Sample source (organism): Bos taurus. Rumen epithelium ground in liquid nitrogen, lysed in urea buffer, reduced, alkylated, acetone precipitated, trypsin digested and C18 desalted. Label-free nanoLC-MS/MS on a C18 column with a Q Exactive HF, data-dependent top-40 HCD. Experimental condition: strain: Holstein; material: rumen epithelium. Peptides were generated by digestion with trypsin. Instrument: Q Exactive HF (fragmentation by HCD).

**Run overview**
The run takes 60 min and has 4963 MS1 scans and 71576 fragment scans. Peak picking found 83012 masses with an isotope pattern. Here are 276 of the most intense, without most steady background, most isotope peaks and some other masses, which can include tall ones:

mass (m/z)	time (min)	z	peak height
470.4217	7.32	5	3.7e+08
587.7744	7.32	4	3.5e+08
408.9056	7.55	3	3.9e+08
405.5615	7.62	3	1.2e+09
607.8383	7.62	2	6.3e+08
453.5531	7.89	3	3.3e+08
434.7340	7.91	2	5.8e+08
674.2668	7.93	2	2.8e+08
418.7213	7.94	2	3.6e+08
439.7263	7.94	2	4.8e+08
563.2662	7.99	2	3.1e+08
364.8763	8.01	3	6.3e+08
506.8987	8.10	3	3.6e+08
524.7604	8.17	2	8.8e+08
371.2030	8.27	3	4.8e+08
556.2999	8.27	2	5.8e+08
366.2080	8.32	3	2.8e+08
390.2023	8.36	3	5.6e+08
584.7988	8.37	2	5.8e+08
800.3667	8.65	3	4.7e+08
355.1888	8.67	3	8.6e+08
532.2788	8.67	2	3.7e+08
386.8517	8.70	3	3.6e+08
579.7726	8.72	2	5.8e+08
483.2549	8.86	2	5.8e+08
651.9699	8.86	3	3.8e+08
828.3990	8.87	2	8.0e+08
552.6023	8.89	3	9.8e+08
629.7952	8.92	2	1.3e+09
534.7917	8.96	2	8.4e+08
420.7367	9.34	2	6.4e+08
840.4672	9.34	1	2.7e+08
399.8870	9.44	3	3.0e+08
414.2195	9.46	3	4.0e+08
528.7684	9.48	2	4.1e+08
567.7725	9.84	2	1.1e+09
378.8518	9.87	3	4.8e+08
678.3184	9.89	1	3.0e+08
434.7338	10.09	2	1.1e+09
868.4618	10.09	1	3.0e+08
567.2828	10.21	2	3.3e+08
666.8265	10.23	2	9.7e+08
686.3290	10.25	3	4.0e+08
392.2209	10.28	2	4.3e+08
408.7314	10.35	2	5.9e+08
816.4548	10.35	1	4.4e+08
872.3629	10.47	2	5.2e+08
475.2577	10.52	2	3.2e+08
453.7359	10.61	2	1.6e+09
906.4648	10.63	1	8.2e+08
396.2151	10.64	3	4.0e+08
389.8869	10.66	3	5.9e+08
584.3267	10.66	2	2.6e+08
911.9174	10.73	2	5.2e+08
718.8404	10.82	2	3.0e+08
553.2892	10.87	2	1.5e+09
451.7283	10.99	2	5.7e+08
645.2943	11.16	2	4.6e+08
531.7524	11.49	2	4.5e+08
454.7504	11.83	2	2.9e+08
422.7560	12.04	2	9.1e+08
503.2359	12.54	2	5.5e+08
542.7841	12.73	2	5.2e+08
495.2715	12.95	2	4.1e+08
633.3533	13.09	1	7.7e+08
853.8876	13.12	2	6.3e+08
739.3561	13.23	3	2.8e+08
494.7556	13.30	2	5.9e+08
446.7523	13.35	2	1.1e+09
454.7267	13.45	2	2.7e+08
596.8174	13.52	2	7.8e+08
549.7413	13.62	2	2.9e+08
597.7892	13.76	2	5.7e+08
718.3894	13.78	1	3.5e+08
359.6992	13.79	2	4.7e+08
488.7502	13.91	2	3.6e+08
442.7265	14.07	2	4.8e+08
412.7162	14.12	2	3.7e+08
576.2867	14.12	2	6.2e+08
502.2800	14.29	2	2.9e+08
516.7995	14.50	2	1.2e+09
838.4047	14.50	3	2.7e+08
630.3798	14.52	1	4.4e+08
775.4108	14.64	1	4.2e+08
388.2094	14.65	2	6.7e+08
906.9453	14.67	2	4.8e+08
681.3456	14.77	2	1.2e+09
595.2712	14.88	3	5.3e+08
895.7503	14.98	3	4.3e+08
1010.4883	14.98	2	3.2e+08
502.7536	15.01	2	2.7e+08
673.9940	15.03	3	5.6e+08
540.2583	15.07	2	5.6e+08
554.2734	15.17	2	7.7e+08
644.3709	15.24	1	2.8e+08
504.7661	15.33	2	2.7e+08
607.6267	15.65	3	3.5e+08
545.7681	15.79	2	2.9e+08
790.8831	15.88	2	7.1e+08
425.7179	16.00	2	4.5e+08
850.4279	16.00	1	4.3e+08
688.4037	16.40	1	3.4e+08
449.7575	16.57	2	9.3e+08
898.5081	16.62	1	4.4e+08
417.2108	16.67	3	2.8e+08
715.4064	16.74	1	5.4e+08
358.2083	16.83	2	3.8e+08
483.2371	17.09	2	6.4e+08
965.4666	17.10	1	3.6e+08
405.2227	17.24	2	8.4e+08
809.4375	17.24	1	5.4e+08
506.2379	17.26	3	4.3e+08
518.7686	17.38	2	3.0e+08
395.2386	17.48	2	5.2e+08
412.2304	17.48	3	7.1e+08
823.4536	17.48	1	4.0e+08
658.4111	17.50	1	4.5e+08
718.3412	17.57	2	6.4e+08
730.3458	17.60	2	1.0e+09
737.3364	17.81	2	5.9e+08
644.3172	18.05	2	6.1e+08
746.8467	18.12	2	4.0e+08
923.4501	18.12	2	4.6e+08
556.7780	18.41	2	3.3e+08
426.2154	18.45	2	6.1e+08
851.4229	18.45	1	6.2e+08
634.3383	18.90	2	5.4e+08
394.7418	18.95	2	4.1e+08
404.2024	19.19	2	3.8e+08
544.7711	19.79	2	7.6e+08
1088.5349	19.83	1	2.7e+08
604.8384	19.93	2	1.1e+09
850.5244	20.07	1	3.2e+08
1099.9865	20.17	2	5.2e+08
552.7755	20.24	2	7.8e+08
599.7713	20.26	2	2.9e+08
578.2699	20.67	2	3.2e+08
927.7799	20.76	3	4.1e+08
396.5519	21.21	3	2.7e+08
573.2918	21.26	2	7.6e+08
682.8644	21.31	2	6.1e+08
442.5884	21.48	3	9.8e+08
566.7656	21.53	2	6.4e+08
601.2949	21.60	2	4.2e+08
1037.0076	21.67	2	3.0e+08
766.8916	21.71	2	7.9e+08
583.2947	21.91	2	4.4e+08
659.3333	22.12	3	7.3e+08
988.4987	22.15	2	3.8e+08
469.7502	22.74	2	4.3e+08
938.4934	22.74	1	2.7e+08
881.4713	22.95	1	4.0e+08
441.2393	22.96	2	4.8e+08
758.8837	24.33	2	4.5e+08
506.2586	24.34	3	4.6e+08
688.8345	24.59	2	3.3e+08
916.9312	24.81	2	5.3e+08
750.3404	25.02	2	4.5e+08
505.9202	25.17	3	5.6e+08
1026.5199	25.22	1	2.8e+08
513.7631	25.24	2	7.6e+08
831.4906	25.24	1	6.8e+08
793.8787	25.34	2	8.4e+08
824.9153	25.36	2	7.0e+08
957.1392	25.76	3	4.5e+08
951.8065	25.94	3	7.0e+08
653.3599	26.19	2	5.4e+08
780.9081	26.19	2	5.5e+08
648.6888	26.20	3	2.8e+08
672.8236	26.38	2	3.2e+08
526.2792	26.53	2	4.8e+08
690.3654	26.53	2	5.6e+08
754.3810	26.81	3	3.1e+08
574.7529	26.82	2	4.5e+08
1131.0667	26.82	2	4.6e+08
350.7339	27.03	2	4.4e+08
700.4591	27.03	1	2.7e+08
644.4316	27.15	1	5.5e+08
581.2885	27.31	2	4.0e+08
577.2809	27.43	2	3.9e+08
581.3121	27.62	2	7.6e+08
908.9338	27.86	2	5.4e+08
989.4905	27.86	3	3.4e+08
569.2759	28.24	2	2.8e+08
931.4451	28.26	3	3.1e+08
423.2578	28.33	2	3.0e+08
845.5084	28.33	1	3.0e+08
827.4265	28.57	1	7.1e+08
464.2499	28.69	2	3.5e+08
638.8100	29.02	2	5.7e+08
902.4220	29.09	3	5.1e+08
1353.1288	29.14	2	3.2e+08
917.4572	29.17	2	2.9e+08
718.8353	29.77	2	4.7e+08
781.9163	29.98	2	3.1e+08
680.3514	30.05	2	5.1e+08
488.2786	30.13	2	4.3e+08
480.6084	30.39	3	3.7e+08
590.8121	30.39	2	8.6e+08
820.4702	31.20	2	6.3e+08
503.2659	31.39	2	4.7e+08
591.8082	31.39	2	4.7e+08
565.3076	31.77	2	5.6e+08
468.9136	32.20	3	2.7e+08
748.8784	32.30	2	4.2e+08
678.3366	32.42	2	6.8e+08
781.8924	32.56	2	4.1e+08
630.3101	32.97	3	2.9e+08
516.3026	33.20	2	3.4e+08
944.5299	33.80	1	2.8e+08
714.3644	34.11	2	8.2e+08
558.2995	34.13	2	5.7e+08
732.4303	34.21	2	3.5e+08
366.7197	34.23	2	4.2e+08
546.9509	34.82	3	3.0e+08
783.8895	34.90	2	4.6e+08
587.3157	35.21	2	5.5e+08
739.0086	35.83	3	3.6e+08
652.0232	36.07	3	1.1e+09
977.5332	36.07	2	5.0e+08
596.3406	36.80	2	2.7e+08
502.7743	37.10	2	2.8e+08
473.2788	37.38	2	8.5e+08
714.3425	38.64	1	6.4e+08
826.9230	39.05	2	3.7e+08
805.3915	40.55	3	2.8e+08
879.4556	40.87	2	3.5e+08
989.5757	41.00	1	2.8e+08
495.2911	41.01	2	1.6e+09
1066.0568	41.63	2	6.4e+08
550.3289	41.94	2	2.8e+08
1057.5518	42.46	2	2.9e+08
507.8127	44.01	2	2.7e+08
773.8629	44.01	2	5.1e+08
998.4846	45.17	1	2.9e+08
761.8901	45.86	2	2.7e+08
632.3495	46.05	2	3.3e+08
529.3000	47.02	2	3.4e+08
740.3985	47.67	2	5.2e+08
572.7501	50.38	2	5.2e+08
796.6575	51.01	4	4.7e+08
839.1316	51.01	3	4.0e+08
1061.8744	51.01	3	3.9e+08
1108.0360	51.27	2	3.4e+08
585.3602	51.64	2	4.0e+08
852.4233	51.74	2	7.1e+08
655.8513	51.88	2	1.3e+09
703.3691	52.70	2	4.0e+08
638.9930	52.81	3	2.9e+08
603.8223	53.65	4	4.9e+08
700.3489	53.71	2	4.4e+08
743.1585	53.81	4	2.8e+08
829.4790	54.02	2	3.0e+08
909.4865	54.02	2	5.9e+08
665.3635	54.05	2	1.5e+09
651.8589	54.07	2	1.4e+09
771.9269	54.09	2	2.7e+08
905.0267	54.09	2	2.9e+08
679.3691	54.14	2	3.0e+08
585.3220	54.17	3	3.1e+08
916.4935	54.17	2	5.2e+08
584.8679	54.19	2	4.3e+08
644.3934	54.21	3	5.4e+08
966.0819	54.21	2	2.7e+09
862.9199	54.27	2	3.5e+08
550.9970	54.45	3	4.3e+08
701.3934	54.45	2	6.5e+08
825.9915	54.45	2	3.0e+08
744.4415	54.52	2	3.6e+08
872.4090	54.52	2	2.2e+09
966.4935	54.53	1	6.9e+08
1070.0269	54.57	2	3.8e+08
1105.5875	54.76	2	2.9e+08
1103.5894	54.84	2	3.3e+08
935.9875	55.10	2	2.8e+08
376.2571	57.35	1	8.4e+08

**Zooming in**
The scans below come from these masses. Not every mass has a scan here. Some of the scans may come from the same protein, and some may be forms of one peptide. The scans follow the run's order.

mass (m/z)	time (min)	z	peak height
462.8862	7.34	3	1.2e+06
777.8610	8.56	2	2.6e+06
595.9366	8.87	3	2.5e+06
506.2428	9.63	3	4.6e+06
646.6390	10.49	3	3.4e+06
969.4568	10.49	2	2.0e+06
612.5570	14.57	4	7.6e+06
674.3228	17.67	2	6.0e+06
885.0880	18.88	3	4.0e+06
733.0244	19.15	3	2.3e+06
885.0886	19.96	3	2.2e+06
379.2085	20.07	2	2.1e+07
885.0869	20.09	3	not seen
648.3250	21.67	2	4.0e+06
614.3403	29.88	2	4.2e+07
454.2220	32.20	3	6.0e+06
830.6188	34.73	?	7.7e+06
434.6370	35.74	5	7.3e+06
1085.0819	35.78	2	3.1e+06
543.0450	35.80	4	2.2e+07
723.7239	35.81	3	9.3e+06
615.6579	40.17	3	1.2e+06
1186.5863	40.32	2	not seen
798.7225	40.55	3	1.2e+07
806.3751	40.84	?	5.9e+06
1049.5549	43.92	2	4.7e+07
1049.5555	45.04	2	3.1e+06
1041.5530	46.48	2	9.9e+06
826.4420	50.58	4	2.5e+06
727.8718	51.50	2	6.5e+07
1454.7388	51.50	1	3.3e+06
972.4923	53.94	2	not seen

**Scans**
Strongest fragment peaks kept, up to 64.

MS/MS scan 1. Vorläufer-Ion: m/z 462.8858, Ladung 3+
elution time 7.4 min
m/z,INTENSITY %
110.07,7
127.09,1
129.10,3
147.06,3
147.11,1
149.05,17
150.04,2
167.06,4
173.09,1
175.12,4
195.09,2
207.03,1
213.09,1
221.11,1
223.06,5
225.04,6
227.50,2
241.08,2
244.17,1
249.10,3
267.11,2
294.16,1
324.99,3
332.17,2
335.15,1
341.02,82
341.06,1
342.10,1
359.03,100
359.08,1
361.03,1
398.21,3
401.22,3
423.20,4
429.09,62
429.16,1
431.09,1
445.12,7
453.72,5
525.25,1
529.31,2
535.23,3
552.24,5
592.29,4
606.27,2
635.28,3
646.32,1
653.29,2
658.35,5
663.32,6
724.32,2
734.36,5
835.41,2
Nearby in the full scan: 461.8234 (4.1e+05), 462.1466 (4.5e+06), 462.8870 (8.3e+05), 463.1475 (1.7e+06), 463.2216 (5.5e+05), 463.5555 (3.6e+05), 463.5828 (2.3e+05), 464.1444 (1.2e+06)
Possible sequences: {"HGVEETAAEC(cam)RK": "fairly confident, 90%"}
Protein: 17beta-estradiol 17-dehydrogenase (HSD17B13, Q29RS1)
Ions assigned: {"110.07": "Imm-H", "129.10": "y1-H2O", "147.11": "y1", "195.09": "b2", "294.16": "b3", "332.17": "y5^2", "423.20": "b4", "552.24": "b5", "592.29": "y4", "635.28": "b6-H2O", "653.29": "b6", "663.32": "y5", "724.32": "b7", "734.36": "y6", "835.41": "y7"}

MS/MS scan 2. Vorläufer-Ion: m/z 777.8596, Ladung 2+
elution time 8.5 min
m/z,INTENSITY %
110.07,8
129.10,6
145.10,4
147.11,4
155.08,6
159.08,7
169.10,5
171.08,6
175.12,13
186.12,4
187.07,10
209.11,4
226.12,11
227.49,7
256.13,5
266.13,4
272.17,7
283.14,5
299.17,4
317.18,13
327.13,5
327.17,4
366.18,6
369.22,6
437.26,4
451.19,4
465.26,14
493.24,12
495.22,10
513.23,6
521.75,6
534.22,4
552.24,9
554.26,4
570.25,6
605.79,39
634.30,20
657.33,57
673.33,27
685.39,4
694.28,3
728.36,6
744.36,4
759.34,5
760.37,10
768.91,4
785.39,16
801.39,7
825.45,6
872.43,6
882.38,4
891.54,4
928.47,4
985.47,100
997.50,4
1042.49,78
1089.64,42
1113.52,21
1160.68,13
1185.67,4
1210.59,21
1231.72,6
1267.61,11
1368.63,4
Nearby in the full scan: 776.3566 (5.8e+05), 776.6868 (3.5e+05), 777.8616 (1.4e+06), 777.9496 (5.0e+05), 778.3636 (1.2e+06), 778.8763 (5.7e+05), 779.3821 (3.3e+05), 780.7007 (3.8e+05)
Possible sequences: {"GETGPAGP(ox)SGAP(ox)GPAGSR": "leaning, 70%"}
Protein: Collagen alpha-1(III) chain (COL3A1, P04258), if the peptide is right
Ions assigned: {"155.08": "int. GP", "159.08": "a2", "169.10": "int. PA", "171.08": "int. GP(ox)", "175.12": "y1", "187.07": "b2", "226.12": "int. GPA", "256.13": "int. TGP", "283.14": "int. GPAG", "327.13": "b4-H2O", "493.24": "y11^2", "495.22": "b6-H2O", "513.23": "b6", "521.75": "y12^2", "552.24": "b7-H2O", "570.25": "b7", "605.79": "y14^2", "634.30": "y15^2", "657.33": "y7", "728.36": "y8", "785.39": "y9", "872.43": "y10", "985.47": "y11", "1042.49": "y12", "1113.52": "y13", "1210.59": "y14", "1267.61": "y15", "1368.63": "y16"}

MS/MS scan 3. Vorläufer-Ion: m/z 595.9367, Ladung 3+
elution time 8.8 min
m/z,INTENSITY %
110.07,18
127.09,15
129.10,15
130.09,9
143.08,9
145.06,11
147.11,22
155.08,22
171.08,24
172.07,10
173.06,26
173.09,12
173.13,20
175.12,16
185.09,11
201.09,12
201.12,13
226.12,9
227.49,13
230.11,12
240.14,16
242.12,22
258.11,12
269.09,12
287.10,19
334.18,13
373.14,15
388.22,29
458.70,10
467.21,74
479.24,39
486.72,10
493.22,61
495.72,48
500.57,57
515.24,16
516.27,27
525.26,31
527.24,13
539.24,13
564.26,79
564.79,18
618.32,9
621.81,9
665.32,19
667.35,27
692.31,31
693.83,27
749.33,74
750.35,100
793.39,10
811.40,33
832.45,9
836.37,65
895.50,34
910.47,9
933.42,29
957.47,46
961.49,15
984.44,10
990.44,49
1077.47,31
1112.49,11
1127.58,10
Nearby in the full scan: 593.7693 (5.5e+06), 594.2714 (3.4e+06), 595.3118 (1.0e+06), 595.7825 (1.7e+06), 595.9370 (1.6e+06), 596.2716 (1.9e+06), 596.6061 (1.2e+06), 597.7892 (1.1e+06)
Possible sequences: {"DGNP(ox)GSDGLP(ox)GRDGAP(ox)GAK": "leaning, 75%"}
Protein: Collagen alpha-1(III) chain (COL3A1, P04258), if the peptide is right
Ions assigned: {"129.10": "y1-H2O", "130.09": "y1-NH3", "145.06": "a2", "147.11": "y1", "173.06": "b2", "201.12": "y2-NH3", "242.12": "int. GAP(ox)", "258.11": "int. P(ox)GS", "269.09": "b3-H2O", "287.10": "b3", "373.14": "int. P(ox)GSD", "388.22": "y4", "479.24": "y10^2", "500.57": "y16^3", "516.27": "y6", "621.81": "y13^2", "665.32": "y14^2", "693.83": "y15^2", "750.35": "y16^2", "957.47": "y10", "1127.58": "y12"}

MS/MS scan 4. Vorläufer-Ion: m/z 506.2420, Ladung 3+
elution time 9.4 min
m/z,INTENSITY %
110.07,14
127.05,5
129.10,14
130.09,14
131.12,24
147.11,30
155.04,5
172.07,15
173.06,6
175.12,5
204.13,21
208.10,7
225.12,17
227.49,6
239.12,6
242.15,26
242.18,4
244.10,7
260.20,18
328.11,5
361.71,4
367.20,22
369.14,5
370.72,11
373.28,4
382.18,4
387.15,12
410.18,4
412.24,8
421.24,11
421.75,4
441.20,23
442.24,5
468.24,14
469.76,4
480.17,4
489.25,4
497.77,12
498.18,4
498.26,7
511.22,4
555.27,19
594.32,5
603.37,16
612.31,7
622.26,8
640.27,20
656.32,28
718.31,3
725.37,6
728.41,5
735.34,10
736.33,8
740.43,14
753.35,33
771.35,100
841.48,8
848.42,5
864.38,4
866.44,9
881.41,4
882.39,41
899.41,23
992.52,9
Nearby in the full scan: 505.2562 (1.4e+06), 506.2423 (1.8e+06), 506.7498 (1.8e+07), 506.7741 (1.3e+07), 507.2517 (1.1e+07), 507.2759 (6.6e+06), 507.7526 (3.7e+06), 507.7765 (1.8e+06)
Possible sequences: {"DGASGHP(ox)GPIGP(ox)P(ox)GPR": "doubtful, 30%"}
Protein: Collagen alpha-1(III) chain (COL3A1, P04258), if the peptide is right
Ions assigned: {"110.07": "Imm-H", "155.04": "b2-H2O", "173.06": "b2", "175.12": "y1", "244.10": "b3", "442.24": "y4", "612.31": "y6", "992.52": "y10"}

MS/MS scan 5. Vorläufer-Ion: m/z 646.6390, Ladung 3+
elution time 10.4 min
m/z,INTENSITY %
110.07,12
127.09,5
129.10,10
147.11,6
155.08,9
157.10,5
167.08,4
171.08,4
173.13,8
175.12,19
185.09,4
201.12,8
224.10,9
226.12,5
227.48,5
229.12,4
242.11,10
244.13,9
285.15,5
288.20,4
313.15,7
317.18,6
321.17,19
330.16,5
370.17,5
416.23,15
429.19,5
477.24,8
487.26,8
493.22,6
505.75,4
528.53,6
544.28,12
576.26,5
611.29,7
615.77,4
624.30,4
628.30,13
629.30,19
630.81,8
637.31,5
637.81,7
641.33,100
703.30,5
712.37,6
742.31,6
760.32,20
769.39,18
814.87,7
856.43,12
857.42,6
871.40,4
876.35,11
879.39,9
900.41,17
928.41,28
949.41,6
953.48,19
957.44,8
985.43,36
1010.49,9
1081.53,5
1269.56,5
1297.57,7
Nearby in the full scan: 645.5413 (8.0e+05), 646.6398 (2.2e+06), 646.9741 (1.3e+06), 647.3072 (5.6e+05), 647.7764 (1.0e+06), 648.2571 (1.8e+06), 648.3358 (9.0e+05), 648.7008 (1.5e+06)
Possible sequences: {"SGDRGETGPAGPSGAPGPAGSR": "confident, 99%"}
Protein: Collagen alpha-1(III) chain (COL3A1, P04258)
Ions assigned: {"127.09": "int. GP-CO", "155.08": "int. GP", "157.10": "int. PS-CO", "167.08": "int. PS-H2O", "175.12": "y1", "185.09": "int. PS", "224.10": "int. GPS-H2O", "226.12": "int. GPA", "242.11": "int. GPS", "244.13": "y5^2", "313.15": "int. AGPS", "321.17": "y7^2", "429.19": "b9^2", "477.24": "y11^2", "487.26": "y5", "493.22": "b11^2", "505.75": "y12^2", "544.28": "y6", "576.26": "b13-H2O^2", "624.30": "y7-NH3", "641.33": "y7", "703.30": "b7", "712.37": "y8", "742.31": "b8-H2O", "760.32": "b8", "769.39": "y9", "856.43": "y10", "900.41": "a10", "928.41": "b10", "953.48": "y11", "957.44": "a11", "985.43": "b11", "1010.49": "y12", "1081.53": "y13", "1297.57": "b15"}

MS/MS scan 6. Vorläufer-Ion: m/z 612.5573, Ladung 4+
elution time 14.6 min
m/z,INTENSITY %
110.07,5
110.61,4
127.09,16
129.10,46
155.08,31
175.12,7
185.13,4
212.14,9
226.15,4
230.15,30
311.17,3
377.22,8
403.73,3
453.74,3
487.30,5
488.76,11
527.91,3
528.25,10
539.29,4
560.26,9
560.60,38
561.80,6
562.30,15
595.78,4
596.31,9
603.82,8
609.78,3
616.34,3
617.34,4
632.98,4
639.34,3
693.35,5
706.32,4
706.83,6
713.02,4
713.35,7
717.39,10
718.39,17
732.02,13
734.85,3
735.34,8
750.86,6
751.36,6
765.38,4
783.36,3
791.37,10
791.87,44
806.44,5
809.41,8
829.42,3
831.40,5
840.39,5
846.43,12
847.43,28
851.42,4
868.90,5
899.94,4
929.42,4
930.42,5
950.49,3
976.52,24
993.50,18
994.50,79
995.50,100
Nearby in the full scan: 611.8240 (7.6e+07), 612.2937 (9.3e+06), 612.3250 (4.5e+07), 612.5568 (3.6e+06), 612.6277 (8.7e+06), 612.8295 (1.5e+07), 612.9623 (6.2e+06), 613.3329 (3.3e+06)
Possible sequences: {"GPVGPSGPP(ox)GKDGASGHP(ox)GPIGPP(ox)GPR": "doubtful, 25%"}
Protein: Collagen alpha-1(III) chain (COL3A1, P04258), if the peptide is right
Ions assigned: {"110.07": "Imm-H", "127.09": "a2", "155.08": "b2", "175.12": "y1", "226.15": "a3", "311.17": "b4", "403.73": "y8^2", "488.76": "y10^2", "539.29": "y5", "596.31": "y6", "693.35": "y15^2", "713.02": "y23^3", "713.35": "y23^3 M+1", "732.02": "y24^3", "750.86": "y16^2", "806.44": "y8", "846.43": "y9-NH3", "899.94": "y19^2", "976.52": "y10"}

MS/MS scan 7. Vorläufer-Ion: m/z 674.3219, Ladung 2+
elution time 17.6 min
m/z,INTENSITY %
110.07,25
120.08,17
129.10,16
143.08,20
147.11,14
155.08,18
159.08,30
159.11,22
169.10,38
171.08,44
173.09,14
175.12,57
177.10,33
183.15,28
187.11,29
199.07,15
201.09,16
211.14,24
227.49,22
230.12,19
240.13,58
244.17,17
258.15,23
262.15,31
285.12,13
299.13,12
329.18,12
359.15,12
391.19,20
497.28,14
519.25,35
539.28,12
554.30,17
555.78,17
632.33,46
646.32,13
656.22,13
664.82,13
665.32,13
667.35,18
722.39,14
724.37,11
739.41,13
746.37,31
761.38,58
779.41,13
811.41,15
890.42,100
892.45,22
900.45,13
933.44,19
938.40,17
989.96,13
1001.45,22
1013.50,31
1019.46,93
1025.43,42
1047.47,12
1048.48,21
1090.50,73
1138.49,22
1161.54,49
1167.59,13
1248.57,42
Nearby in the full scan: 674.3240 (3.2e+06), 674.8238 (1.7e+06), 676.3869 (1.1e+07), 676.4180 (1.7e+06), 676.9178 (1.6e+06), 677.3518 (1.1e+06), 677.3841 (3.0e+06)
Possible sequences: {"VSAAEEELQESR": "confident, 99%"}
Protein: Ribosome binding protein 1 (RRBP1, F1MDC1)
Ions assigned: {"143.08": "int. AA", "159.08": "int. SA", "159.11": "a2", "169.10": "b2-H2O", "173.09": "int. AE-CO", "175.12": "y1", "187.11": "b2", "201.09": "int. AE", "240.13": "b3-H2O", "258.15": "b3", "262.15": "y2", "329.18": "b4", "359.15": "int. SAAE", "391.19": "y3", "519.25": "y4", "632.33": "y5", "665.32": "prec-H2O^2", "761.38": "y6", "890.42": "y7", "1001.45": "y8-H2O", "1019.46": "y8", "1090.50": "y9", "1161.54": "y10", "1248.57": "y11"}

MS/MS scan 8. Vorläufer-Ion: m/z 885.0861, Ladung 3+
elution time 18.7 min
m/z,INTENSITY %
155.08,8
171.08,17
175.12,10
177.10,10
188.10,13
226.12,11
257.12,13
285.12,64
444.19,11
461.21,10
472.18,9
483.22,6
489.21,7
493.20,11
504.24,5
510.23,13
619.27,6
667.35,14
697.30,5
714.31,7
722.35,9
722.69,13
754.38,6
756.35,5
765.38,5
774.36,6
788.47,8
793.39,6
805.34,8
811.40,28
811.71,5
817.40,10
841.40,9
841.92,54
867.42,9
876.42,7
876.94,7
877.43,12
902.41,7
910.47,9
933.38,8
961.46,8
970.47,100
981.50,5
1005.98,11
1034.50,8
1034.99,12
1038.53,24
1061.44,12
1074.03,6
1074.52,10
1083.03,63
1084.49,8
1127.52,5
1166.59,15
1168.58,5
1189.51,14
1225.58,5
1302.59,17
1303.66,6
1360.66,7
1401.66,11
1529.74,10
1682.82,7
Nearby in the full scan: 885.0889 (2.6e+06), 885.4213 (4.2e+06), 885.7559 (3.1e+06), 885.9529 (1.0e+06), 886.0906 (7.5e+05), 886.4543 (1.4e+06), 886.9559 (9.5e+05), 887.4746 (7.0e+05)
Possible sequences: {"GFP(ox)GNPGAP(ox)GSPGPAGHQGAVGSP(ox)GPAGPR": "tentative, 60%"}
Protein: Collagen alpha-1(III) chain (COL3A1, P04258), if the peptide is right
Ions assigned: {"155.08": "int. PG", "171.08": "int. P(ox)G", "175.12": "y1", "177.10": "a2", "226.12": "int. PGA", "257.12": "int. QGA", "285.12": "int. P(ox)GN", "461.21": "a5", "472.18": "b5-NH3", "483.22": "int. PGAP(ox)GS", "489.21": "b5", "510.23": "int. P(ox)GNPGA", "667.35": "y7", "697.30": "b8-NH3", "714.31": "b8", "754.38": "y8", "793.39": "y18^2", "811.40": "y9", "841.92": "y19^2", "876.42": "y20-H2O^2", "910.47": "y10", "961.46": "y22-H2O^2", "970.47": "y22^2", "981.50": "y11", "1005.98": "y23^2", "1034.50": "y24^2", "1038.53": "y12", "1074.03": "y25-H2O^2", "1074.52": "y25-NH3^2", "1083.03": "y25^2", "1127.52": "b26^2", "1166.59": "y13", "1168.58": "y27^2", "1303.66": "y14", "1360.66": "y15", "1682.82": "y19"}

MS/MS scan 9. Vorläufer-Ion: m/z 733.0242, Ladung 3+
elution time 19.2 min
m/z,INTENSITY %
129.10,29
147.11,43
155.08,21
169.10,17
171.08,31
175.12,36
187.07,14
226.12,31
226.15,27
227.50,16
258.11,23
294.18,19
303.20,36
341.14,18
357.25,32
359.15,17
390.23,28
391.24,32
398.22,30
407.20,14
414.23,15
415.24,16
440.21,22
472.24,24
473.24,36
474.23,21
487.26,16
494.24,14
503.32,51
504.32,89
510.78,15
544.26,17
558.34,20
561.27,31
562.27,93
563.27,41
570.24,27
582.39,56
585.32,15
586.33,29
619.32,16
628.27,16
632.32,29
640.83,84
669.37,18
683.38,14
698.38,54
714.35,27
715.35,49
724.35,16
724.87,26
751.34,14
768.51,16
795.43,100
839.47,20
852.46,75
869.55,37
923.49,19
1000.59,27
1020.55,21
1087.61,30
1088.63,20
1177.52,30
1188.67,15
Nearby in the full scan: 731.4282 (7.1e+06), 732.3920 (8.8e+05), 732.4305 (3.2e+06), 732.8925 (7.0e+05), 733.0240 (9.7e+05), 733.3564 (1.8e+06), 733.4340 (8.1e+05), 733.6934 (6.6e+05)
Possible sequences: {"GEGGPPGAAGPAGGSGPAGPP(ox)GPQGVK": "doubtful, 35%"}
Protein: Collagen alpha-1(III) chain (COL3A1, P04258), if the peptide is right
Ions assigned: {"129.10": "y1-H2O", "147.11": "y1", "187.07": "b2", "226.12": "int. PGA", "303.20": "y3", "341.14": "int. EGGP", "398.22": "y8^2", "414.23": "y4-NH3", "510.78": "y11^2", "698.38": "y7", "715.35": "y17-NH3^2", "751.34": "b10", "795.43": "y8", "852.46": "y9", "923.49": "y10", "1020.55": "y11", "1177.52": "b16"}

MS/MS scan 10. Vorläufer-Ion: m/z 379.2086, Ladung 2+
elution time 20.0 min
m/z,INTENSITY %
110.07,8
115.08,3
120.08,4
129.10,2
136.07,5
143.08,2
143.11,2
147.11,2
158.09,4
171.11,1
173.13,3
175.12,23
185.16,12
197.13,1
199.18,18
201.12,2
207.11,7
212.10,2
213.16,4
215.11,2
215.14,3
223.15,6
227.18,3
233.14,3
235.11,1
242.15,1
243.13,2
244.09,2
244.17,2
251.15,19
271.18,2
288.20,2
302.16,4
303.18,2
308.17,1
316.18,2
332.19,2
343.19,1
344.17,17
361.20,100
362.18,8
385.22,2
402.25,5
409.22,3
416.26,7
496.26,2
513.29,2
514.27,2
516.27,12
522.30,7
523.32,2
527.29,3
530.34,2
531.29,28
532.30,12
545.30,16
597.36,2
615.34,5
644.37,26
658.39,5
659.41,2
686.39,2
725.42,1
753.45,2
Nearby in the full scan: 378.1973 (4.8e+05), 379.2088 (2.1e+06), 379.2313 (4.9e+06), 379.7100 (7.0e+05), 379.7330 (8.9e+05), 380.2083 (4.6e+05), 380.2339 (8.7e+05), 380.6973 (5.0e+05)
Possible sequences: none found

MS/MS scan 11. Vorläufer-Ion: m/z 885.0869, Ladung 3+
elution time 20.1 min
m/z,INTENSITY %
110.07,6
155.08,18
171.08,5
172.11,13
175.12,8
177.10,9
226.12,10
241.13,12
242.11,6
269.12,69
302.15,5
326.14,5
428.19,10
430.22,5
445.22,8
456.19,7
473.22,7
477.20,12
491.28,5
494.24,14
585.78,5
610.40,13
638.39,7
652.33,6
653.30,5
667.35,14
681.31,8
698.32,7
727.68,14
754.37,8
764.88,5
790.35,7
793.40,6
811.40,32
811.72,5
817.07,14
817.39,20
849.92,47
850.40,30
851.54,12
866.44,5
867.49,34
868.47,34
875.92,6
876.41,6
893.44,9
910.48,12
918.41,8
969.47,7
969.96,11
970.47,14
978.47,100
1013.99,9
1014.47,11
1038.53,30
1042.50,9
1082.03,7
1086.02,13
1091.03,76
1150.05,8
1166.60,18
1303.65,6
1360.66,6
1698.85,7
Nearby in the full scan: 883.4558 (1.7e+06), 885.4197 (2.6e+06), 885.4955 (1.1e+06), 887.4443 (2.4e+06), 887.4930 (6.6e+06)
Possible sequences: {"GFPGNPGAP(ox)GSP(ox)GPAGHQGAVGSP(ox)GPAGPR": "leaning, 65%"}
Protein: Collagen alpha-1(III) chain (COL3A1, P04258), if the peptide is right
Ions assigned: {"110.07": "Imm-H", "155.08": "int. PG", "171.08": "int. P(ox)G", "175.12": "y1", "177.10": "a2", "226.12": "int. PGA", "242.11": "int. GAP(ox)", "269.12": "int. PGN", "302.15": "b3", "445.22": "a5", "456.19": "b5-NH3", "473.22": "b5", "494.24": "int. PGNPGA", "652.33": "y14^2", "667.35": "y7", "698.32": "b8", "754.37": "y8", "764.88": "y17^2", "793.40": "y18^2", "811.40": "y9", "849.92": "y19^2", "893.44": "y20^2", "910.48": "y10", "969.47": "y22-H2O^2", "969.96": "y22-NH3^2", "978.47": "y22^2", "1013.99": "y23^2", "1038.53": "y12", "1042.50": "y24^2", "1082.03": "y25-H2O^2", "1091.03": "y25^2", "1166.60": "y13", "1303.65": "y14", "1360.66": "y15", "1698.85": "y19"}

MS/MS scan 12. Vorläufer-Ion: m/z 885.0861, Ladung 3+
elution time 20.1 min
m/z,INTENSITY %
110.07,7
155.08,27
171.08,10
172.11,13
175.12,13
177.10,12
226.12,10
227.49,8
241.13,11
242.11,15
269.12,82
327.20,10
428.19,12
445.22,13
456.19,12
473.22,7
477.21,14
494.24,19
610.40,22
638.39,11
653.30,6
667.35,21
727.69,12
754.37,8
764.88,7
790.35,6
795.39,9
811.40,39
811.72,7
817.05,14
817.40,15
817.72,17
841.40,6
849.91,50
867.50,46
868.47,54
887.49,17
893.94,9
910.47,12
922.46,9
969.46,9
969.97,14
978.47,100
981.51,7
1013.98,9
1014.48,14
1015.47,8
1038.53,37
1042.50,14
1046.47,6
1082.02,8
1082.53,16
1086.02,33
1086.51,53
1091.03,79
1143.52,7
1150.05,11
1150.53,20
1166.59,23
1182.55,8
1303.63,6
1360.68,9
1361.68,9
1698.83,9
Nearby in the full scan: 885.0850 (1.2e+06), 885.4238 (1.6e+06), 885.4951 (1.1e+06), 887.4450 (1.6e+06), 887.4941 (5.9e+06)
Possible sequences: {"GFPGNPGAP(ox)GSP(ox)GPAGHQGAVGSP(ox)GPAGPR": "leaning, 65%"}
Protein: Collagen alpha-1(III) chain (COL3A1, P04258), if the peptide is right
Ions assigned: {"110.07": "Imm-H", "155.08": "int. PG", "171.08": "int. P(ox)G", "175.12": "y1", "177.10": "a2", "242.11": "int. GAP(ox)", "269.12": "int. PGN", "445.22": "a5", "456.19": "b5-NH3", "473.22": "b5", "494.24": "int. PGNPGA", "667.35": "y7", "754.37": "y8", "764.88": "y17^2", "811.40": "y9", "817.05": "y28^3", "841.40": "y19-NH3^2", "849.91": "y19^2", "910.47": "y10", "969.46": "y22-H2O^2", "969.97": "y22-NH3^2", "978.47": "y22^2", "981.51": "y11", "1013.98": "y23^2", "1014.48": "y23^2 M+1", "1038.53": "y12", "1042.50": "y24^2", "1082.02": "y25-H2O^2", "1082.53": "y25-NH3^2", "1091.03": "y25^2", "1166.59": "y13", "1182.55": "b28-H2O^2", "1303.63": "y14", "1360.68": "y15", "1361.68": "y15 M+1", "1698.83": "y19"}

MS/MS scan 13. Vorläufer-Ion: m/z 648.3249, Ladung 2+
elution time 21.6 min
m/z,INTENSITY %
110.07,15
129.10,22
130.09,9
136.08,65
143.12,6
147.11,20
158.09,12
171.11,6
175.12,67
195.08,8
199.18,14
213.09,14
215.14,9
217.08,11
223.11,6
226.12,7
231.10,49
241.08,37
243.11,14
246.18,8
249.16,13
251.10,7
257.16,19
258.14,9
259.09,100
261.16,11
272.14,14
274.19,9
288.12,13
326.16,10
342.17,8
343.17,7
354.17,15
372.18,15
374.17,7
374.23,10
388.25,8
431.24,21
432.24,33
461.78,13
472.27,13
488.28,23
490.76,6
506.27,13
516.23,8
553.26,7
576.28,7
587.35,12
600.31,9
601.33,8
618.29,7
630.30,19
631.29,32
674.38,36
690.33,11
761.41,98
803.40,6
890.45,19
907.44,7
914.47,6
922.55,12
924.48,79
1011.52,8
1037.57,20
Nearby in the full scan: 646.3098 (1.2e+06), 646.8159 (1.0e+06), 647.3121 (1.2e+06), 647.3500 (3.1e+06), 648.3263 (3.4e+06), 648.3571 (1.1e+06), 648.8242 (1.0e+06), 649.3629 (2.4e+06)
Possible sequences: {"EEIYSSVNQVK": "confident, 99%"}
Protein: 17beta-estradiol 17-dehydrogenase (HSD17B13, Q29RS1)
Ions assigned: {"129.10": "y1-H2O", "130.09": "y1-NH3", "136.08": "Imm-Y", "147.11": "y1", "223.11": "int. YS-CO", "231.10": "a2", "241.08": "b2-H2O", "243.11": "int. NQ", "246.18": "y2", "251.10": "int. YS", "259.09": "b2", "354.17": "b3-H2O", "372.18": "b3", "488.28": "y4", "587.35": "y5", "674.38": "y6", "761.41": "y7", "924.48": "y8", "1037.57": "y9"}

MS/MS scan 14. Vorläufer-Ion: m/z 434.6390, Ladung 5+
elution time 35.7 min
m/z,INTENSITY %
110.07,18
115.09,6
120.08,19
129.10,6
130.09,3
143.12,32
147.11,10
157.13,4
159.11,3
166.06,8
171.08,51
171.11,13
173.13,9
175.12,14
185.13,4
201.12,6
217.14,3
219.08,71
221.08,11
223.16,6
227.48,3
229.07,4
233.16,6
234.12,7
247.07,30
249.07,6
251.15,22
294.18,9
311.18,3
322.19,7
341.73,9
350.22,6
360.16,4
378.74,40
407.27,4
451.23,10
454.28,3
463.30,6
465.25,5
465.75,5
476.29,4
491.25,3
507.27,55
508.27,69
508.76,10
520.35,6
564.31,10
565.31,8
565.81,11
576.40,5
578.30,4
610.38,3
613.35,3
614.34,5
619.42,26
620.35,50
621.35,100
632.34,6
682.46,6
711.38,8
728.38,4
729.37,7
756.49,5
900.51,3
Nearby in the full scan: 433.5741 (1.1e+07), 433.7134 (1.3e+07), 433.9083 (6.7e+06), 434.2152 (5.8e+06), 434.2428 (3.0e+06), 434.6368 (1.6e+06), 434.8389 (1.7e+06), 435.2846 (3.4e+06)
Possible sequences: {"AVAAINHVQDIHFEAVIGHK": "fairly confident, 90%"}
Protein: 17beta-estradiol 17-dehydrogenase (HSD17B13, Q29RS1)
Ions assigned: {"110.07": "Imm-H", "120.08": "Imm-F", "129.10": "y1-H2O", "130.09": "y1-NH3", "143.12": "a2", "147.11": "y1", "171.11": "b2", "454.28": "y4", "465.25": "y12^3", "900.51": "y8"}
Looks chimeric with: LHVLLFK/2 at m/z 435.29, with b2 251.15, y2 294.18, b3 350.22, y3 407.27, b4 463.30, y4 520.35, y5 619.42

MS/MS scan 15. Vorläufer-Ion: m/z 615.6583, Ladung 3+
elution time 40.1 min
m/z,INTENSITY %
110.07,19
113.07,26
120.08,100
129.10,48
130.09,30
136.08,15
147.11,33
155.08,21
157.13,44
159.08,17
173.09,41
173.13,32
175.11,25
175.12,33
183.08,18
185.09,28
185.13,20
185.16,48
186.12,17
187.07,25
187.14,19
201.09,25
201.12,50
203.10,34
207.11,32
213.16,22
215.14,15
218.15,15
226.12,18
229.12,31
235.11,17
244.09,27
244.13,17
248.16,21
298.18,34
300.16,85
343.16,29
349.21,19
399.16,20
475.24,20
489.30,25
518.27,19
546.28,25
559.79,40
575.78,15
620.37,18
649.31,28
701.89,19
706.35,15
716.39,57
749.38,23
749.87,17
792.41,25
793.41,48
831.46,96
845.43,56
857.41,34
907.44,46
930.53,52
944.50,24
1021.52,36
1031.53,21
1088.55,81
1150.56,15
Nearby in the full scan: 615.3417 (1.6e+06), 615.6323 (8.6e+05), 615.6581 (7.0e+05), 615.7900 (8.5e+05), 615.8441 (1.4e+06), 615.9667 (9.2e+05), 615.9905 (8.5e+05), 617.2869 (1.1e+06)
Possible sequences: {"TTIVENVGSVEGLAYHR": "confident, 99%"}
Protein: Prolow-density lipoprotein receptor-related protein 1 (LRP1, E1BGJ0)
Ions assigned: {"110.07": "Imm-H", "136.08": "Imm-Y", "175.11": "a2", "175.12": "y1", "185.09": "b2-H2O", "203.10": "b2", "226.12": "int. VGS-H2O", "244.13": "int. VGS", "298.18": "b3-H2O", "300.16": "int. EGL", "343.16": "int. VEN", "475.24": "y3", "546.28": "y4", "716.39": "y6", "845.43": "y7", "944.50": "y8", "1031.53": "y9", "1088.55": "y10"}

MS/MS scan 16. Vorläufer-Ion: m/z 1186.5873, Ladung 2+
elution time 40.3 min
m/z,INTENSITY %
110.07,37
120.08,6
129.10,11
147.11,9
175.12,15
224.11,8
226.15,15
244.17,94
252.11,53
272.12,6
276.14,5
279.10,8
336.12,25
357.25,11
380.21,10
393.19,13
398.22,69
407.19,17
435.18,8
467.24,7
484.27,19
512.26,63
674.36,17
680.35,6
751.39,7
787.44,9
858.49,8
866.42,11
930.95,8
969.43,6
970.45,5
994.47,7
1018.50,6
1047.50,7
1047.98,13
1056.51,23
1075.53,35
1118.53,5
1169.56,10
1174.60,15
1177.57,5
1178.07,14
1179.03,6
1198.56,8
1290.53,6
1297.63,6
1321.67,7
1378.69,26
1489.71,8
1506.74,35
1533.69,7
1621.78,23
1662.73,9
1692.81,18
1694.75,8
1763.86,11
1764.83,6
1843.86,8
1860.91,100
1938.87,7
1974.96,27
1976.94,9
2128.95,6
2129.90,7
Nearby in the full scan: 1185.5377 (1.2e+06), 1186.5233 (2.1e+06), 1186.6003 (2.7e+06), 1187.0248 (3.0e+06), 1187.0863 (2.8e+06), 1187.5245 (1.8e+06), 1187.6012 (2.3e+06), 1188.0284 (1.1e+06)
Possible sequences: {"FLHNPAADQGFVGC(cam)ALGSNIQR": "confident, 99%"}
Protein: Methanethiol oxidase (SELENBP1, Q2KJ32)
Ions assigned: {"110.07": "Imm-H", "120.08": "Imm-F", "175.12": "y1", "224.11": "int. HN-CO", "252.11": "int. HN", "380.21": "b3-H2O", "398.22": "b3", "484.27": "a4", "512.26": "b4", "674.36": "y6", "680.35": "b6", "751.39": "b7", "787.44": "y7", "858.49": "y8", "866.42": "b8", "930.95": "y18^2", "970.45": "b19-NH3^2", "994.47": "b9", "1018.50": "y9", "1047.50": "y20-H2O^2", "1047.98": "y20-NH3^2", "1056.51": "y20^2", "1075.53": "y10", "1174.60": "y11", "1177.57": "prec-H2O^2", "1178.07": "prec-NH3^2", "1198.56": "b11", "1297.63": "b12", "1321.67": "y12", "1378.69": "y13", "1489.71": "y14-NH3", "1506.74": "y14", "1621.78": "y15", "1692.81": "y16", "1763.86": "y17", "1843.86": "y18-NH3", "1860.91": "y18", "1938.87": "b19-H2O", "1974.96": "y19"}

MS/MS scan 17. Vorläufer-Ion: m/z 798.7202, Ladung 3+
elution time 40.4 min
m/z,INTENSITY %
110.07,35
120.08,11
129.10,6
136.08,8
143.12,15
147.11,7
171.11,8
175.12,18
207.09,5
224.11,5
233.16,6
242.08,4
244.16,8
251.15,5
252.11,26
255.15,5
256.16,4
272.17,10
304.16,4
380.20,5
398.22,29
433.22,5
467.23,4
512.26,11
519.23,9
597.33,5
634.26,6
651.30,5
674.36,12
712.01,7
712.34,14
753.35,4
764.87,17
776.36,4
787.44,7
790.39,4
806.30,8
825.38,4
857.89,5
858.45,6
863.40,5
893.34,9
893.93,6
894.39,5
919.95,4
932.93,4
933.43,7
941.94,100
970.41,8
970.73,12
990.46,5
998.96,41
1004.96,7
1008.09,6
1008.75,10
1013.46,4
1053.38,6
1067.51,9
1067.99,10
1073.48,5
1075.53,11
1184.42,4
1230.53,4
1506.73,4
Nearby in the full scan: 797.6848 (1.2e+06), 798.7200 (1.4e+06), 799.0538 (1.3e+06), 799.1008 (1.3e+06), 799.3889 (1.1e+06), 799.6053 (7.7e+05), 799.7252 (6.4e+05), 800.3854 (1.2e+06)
Relative to scan 16, this peptide measures about 21.98 Da heavier. Shared peaks include scan 16's b3, b4, y1, y6, y7, y10 and y14. Moved by the same mass, divided by the ion's charge: that scan's y18^2 to 941.94, y20^2 to 1067.51.
Possible sequences: {"FLHNPAADQGFVGC(cam)ALGSNIQR with a sodium ion in place of a proton (+21.982 Da) (unlocalised)": "fairly confident, 90%"}
Protein: Methanethiol oxidase (SELENBP1, Q2KJ32)
Ions assigned: {"110.07": "Imm-H", "120.08": "Imm-F", "143.12": "int. LG-CO", "171.11": "int. LG", "175.12": "y1", "224.11": "int. HN-CO", "233.16": "a2", "251.15": "int. LH", "252.11": "int. HN", "380.20": "b3-H2O", "398.22": "b3", "512.26": "b4", "651.30": "b12-H2O^2", "674.36": "y6", "787.44": "y7", "857.89": "y16^2", "932.93": "b18^2", "933.43": "y18-NH3^2", "941.94": "y18^2", "990.46": "y19-NH3^2", "998.96": "y19^2", "1067.51": "y20^2", "1073.48": "b10", "1075.53": "y10", "1506.73": "y14"}

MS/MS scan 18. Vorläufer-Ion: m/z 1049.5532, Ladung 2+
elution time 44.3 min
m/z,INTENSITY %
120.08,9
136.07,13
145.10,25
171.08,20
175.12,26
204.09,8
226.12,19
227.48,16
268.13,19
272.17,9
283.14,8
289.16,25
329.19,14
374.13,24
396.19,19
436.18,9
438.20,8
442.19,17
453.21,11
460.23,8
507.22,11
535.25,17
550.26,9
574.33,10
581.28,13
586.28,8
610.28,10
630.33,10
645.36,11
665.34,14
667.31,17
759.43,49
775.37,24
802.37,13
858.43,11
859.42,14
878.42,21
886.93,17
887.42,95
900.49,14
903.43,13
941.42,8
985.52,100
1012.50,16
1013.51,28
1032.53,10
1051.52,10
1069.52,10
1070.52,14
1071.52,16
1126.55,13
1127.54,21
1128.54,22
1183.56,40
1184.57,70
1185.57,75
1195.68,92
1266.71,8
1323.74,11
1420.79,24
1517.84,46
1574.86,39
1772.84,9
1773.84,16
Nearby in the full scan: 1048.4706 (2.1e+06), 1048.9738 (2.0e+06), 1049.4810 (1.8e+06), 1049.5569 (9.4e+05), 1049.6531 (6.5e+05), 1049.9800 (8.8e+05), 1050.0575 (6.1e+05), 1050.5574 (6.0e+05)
Possible sequences: {"GAP(ox)GPQGPPGAP(ox)GPLGIAGLTGAR": "tentative, 55%", "GAPGP(ox)QGPPGAP(ox)GPLGIAGLTGAR": "doubtful, 15%"}
The doubt is over which residue is modified.
Protein: Collagen alpha-1(III) chain (COL3A1, P04258), if the peptide is right
Ions assigned, assuming the first: {"175.12": "y1", "226.12": "int. PGA", "268.13": "int. P(ox)GP", "283.14": "int. GPQ", "396.19": "b5", "453.21": "int. P(ox)GPQG", "507.22": "b6-NH3", "550.26": "int. P(ox)GPQGP", "574.33": "y6", "645.36": "y7", "759.43": "y17^2", "775.37": "b9", "900.49": "y20^2", "903.43": "b11", "985.52": "y22^2", "1195.68": "y13", "1266.71": "y14", "1323.74": "y15", "1420.79": "y16", "1517.84": "y17", "1574.86": "y18"}

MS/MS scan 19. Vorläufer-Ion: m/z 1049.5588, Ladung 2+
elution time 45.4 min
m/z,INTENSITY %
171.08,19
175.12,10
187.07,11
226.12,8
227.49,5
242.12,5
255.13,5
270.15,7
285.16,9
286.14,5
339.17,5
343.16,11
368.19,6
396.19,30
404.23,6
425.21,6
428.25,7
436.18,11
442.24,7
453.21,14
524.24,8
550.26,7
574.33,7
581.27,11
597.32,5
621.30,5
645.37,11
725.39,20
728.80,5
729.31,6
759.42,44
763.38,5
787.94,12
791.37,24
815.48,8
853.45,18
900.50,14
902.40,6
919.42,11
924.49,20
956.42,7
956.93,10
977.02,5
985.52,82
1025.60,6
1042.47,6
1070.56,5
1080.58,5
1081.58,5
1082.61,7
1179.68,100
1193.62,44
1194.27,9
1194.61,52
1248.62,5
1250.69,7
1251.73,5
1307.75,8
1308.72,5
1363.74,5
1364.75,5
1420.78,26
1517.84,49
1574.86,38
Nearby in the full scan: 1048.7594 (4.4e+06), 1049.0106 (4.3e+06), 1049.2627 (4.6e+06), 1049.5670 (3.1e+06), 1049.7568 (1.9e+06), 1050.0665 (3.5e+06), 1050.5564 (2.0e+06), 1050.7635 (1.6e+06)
Possible sequences: {"GAP(ox)GPQGPP(ox)GAPGPLGIAGLTGAR": "leaning, 75%"}
Protein: Collagen alpha-1(III) chain (COL3A1, P04258), if the peptide is right
Ions assigned: {"171.08": "int. P(ox)G", "175.12": "y1", "226.12": "int. PQ", "242.12": "b3", "368.19": "a5", "396.19": "b5", "404.23": "y4", "453.21": "int. P(ox)GPQG", "524.24": "b6", "550.26": "int. P(ox)GPQGP", "574.33": "y6", "581.27": "b7", "645.37": "y7", "759.42": "y17^2", "787.94": "y18^2", "791.37": "b9", "815.48": "y9", "900.50": "y20^2", "902.40": "b11-NH3", "919.42": "b11", "977.02": "y22-NH3^2", "985.52": "y22^2", "1025.60": "y11", "1082.61": "y12", "1179.68": "y13", "1307.75": "y15", "1420.78": "y16", "1517.84": "y17", "1574.86": "y18"}

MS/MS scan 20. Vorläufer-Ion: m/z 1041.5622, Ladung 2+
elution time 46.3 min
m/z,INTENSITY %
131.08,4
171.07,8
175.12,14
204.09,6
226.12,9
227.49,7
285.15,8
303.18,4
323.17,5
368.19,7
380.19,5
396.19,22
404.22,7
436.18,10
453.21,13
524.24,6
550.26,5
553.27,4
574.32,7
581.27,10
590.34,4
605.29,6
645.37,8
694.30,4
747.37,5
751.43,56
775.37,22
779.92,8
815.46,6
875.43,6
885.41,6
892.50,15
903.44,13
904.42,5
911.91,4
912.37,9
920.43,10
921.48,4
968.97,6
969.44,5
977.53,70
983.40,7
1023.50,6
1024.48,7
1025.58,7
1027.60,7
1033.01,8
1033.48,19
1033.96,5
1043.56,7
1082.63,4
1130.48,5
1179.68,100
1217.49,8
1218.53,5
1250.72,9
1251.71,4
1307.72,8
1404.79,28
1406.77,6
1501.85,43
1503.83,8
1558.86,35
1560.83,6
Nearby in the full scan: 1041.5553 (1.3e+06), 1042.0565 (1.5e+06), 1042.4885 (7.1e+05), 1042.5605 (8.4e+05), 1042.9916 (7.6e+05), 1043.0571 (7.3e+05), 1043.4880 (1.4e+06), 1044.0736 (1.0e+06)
Possible sequences: {"GAP(ox)GPQGPPGAPGPLGIAGLTGAR": "leaning, 70%"}
Protein: Collagen alpha-1(III) chain (COL3A1, P04258), if the peptide is right
Ions assigned: {"171.07": "int. P(ox)G", "175.12": "y1", "226.12": "int. PQ", "303.18": "y3", "396.19": "b5", "404.22": "y4", "453.21": "int. P(ox)GPQG", "524.24": "b6", "574.32": "y6", "581.27": "b7", "590.34": "y13^2", "645.37": "y7", "751.43": "y17^2", "775.37": "b9", "779.92": "y18^2", "815.46": "y9", "875.43": "a11", "885.41": "b11-H2O", "892.50": "y20^2", "903.44": "b11", "977.53": "y22^2", "1082.63": "y12", "1179.68": "y13", "1250.72": "y14", "1307.72": "y15", "1404.79": "y16", "1501.85": "y17", "1558.86": "y18"}

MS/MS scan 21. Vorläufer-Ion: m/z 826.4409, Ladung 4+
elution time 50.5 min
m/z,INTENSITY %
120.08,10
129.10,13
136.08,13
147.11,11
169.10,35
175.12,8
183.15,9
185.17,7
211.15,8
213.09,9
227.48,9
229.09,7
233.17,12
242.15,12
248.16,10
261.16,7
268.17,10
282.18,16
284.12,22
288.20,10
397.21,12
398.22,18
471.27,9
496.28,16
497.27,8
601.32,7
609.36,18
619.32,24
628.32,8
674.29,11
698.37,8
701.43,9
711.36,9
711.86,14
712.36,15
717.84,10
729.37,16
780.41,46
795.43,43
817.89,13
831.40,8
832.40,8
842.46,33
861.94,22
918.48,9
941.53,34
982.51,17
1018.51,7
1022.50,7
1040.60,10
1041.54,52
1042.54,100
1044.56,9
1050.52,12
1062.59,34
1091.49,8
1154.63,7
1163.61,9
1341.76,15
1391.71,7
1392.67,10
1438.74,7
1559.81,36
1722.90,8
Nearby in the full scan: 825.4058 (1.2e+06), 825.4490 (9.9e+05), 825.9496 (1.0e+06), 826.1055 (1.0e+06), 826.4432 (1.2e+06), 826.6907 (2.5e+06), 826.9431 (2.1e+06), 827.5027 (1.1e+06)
Possible sequences: {"KEVGDVTIVVNNAGAIYPADLLSTKDEEITK": "confident, 99%"}
Protein: 17beta-estradiol 17-dehydrogenase (HSD17B13, Q29RS1)
Ions assigned: {"129.10": "y1-H2O", "136.08": "Imm-Y", "147.11": "y1", "242.15": "int. GAI", "248.16": "y2", "284.12": "int. PAD", "397.21": "b4-NH3", "471.27": "b9^2", "601.32": "y5-H2O", "619.32": "y5", "628.32": "b6", "711.36": "b7-H2O", "712.36": "b7-NH3", "729.37": "b7", "780.41": "y14^2", "842.46": "b8", "861.94": "y15^2", "918.48": "y16^2", "941.53": "b9", "982.51": "y18^2", "1040.60": "b10", "1050.52": "y9", "1154.63": "b11", "1163.61": "y10", "1391.71": "y12", "1559.81": "y14", "1722.90": "y15"}
Looks chimeric with: VLDPAIPIPDPYSPR/2 at m/z 825.45, with y1 175.12, b5 496.28, b6 609.36, y7 831.40, y9 1041.54

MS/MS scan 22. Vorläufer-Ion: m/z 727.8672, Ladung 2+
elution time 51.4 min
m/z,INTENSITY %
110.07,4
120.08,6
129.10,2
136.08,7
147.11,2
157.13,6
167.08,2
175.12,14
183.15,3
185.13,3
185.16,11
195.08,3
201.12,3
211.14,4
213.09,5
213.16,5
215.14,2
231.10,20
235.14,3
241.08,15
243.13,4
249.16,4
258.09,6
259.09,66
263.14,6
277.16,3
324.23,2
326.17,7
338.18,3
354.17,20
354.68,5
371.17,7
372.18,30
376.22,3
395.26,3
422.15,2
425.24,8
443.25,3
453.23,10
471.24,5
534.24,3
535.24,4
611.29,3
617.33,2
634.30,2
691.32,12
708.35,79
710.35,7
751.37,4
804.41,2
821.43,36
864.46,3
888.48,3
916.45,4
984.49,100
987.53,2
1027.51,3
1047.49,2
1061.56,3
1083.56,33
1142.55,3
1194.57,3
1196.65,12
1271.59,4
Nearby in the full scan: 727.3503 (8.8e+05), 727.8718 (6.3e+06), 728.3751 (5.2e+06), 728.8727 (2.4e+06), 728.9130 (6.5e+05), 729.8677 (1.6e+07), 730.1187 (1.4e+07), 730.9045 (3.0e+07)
Possible sequences: {"EELVYLPC(cam)IYR": "confident, 99%"}
Protein: Methanethiol oxidase (SELENBP1, Q2KJ32)
Ions assigned: {"136.08": "Imm-Y", "175.12": "y1", "183.15": "int. LP-CO", "185.16": "int. LV-CO", "211.14": "int. LP", "213.16": "int. LV", "215.14": "int. EL-CO", "231.10": "a2", "235.14": "int. VY-CO", "241.08": "b2-H2O", "243.13": "int. EL", "249.16": "int. YL-CO", "258.09": "int. PC(cam)", "259.09": "b2", "263.14": "int. VY", "277.16": "int. YL", "338.18": "y2", "354.17": "b3-H2O", "354.68": "y5^2", "371.17": "int. LPC(cam)", "372.18": "b3", "376.22": "int. LVY", "443.25": "a4", "453.23": "b4-H2O", "471.24": "b4", "534.24": "int. YLPC(cam)", "611.29": "y4", "634.30": "b5", "691.32": "y5-NH3", "708.35": "y5", "804.41": "y6-NH3", "821.43": "y6", "984.49": "y7", "1083.56": "y8", "1196.65": "y9"}

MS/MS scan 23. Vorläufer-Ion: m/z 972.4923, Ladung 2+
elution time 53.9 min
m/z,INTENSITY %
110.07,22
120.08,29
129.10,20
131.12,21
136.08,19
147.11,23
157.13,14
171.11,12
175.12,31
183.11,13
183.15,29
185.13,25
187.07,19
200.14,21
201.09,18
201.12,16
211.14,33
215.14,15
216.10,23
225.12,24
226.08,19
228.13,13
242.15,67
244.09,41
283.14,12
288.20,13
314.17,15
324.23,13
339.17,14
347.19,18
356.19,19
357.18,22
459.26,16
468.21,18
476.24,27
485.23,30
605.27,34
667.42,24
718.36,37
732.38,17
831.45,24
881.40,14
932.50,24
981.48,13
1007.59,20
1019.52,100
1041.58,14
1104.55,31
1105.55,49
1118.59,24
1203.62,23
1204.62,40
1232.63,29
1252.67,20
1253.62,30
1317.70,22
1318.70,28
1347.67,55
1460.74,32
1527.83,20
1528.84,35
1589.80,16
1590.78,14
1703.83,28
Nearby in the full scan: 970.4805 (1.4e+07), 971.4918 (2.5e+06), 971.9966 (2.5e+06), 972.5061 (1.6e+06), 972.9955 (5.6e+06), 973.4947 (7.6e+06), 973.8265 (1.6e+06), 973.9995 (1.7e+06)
Possible sequences: {"GEETPIIVGSALC(cam)ALEQ(deam)R": "tentative, 55%"}
Protein: Elongation factor Tu, mitochondrial (TUFM, P49410), if the peptide is right
Ions assigned: {"175.12": "y1", "187.07": "b2", "1105.55": "y10", "1204.62": "y11", "1317.70": "y12", "1318.70": "y12 M+1", "1527.83": "y14", "1528.84": "y14 M+1"}

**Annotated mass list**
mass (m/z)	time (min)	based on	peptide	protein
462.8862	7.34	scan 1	HGVEETAAEC(cam)RK	HSD17B13
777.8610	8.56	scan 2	GETGPAGP(ox)SGAP(ox)GPAGSR (uncertain)	COL3A1, if the peptide is right
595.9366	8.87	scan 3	DGNP(ox)GSDGLP(ox)GRDGAP(ox)GAK (uncertain)	COL3A1, if the peptide is right
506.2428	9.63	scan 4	DGASGHP(ox)GPIGP(ox)P(ox)GPR (only a guess)	COL3A1, if the peptide is right
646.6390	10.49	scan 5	SGDRGETGPAGPSGAPGPAGSR	COL3A1
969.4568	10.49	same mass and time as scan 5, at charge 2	SGDRGETGPAGPSGAPGPAGSR	COL3A1
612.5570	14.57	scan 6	GPVGPSGPP(ox)GKDGASGHP(ox)GPIGPP(ox)GPR (only a guess)	COL3A1, if the peptide is right
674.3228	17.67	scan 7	VSAAEEELQESR	RRBP1
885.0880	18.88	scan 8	GFP(ox)GNPGAP(ox)GSPGPAGHQGAVGSP(ox)GPAGPR (uncertain)	COL3A1, if the peptide is right
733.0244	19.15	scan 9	GEGGPPGAAGPAGGSGPAGPP(ox)GPQGVK (only a guess)	COL3A1, if the peptide is right
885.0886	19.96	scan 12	GFPGNPGAP(ox)GSP(ox)GPAGHQGAVGSP(ox)GPAGPR (uncertain)	COL3A1, if the peptide is right
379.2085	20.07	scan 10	unknown	-
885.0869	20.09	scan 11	GFPGNPGAP(ox)GSP(ox)GPAGHQGAVGSP(ox)GPAGPR (uncertain)	COL3A1, if the peptide is right
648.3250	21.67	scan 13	EEIYSSVNQVK	HSD17B13
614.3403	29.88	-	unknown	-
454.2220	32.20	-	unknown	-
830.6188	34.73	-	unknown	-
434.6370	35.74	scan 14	AVAAINHVQDIHFEAVIGHK	HSD17B13
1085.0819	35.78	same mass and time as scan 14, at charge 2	AVAAINHVQDIHFEAVIGHK	HSD17B13
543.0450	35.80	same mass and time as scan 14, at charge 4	AVAAINHVQDIHFEAVIGHK	HSD17B13
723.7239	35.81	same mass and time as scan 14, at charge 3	AVAAINHVQDIHFEAVIGHK	HSD17B13
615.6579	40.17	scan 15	TTIVENVGSVEGLAYHR	LRP1
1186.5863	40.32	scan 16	FLHNPAADQGFVGC(cam)ALGSNIQR	SELENBP1
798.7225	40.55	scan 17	FLHNPAADQGFVGC(cam)ALGSNIQR plus a sodium ion in place of a proton (+21.982 Da), site not determined	SELENBP1
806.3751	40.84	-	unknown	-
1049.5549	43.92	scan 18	GAP(ox)GPQGPPGAP(ox)GPLGIAGLTGAR (uncertain)	COL3A1, if the peptide is right
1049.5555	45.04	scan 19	GAP(ox)GPQGPP(ox)GAPGPLGIAGLTGAR (uncertain)	COL3A1, if the peptide is right
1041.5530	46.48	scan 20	GAP(ox)GPQGPPGAPGPLGIAGLTGAR (uncertain)	COL3A1, if the peptide is right
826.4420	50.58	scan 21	KEVGDVTIVVNNAGAIYPADLLSTKDEEITK	HSD17B13
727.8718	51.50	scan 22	EELVYLPC(cam)IYR	SELENBP1
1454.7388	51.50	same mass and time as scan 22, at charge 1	EELVYLPC(cam)IYR	SELENBP1
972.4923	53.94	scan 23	GEETPIIVGSALC(cam)ALEQ(deam)R (uncertain)	TUFM, if the peptide is right

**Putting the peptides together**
- Scans 1, 13, 14 and 21: 4 peptides of 17beta-estradiol 17-dehydrogenase (HSD17B13, Q29RS1). These scans cover residues 71-82, 98-139 and 277-296 of its 300 residues.
- Scans 16, 17 and 22: 2 peptides of Methanethiol oxidase (SELENBP1, Q2KJ32). These scans cover residues 24-34 and 255-276 of its 472 residues.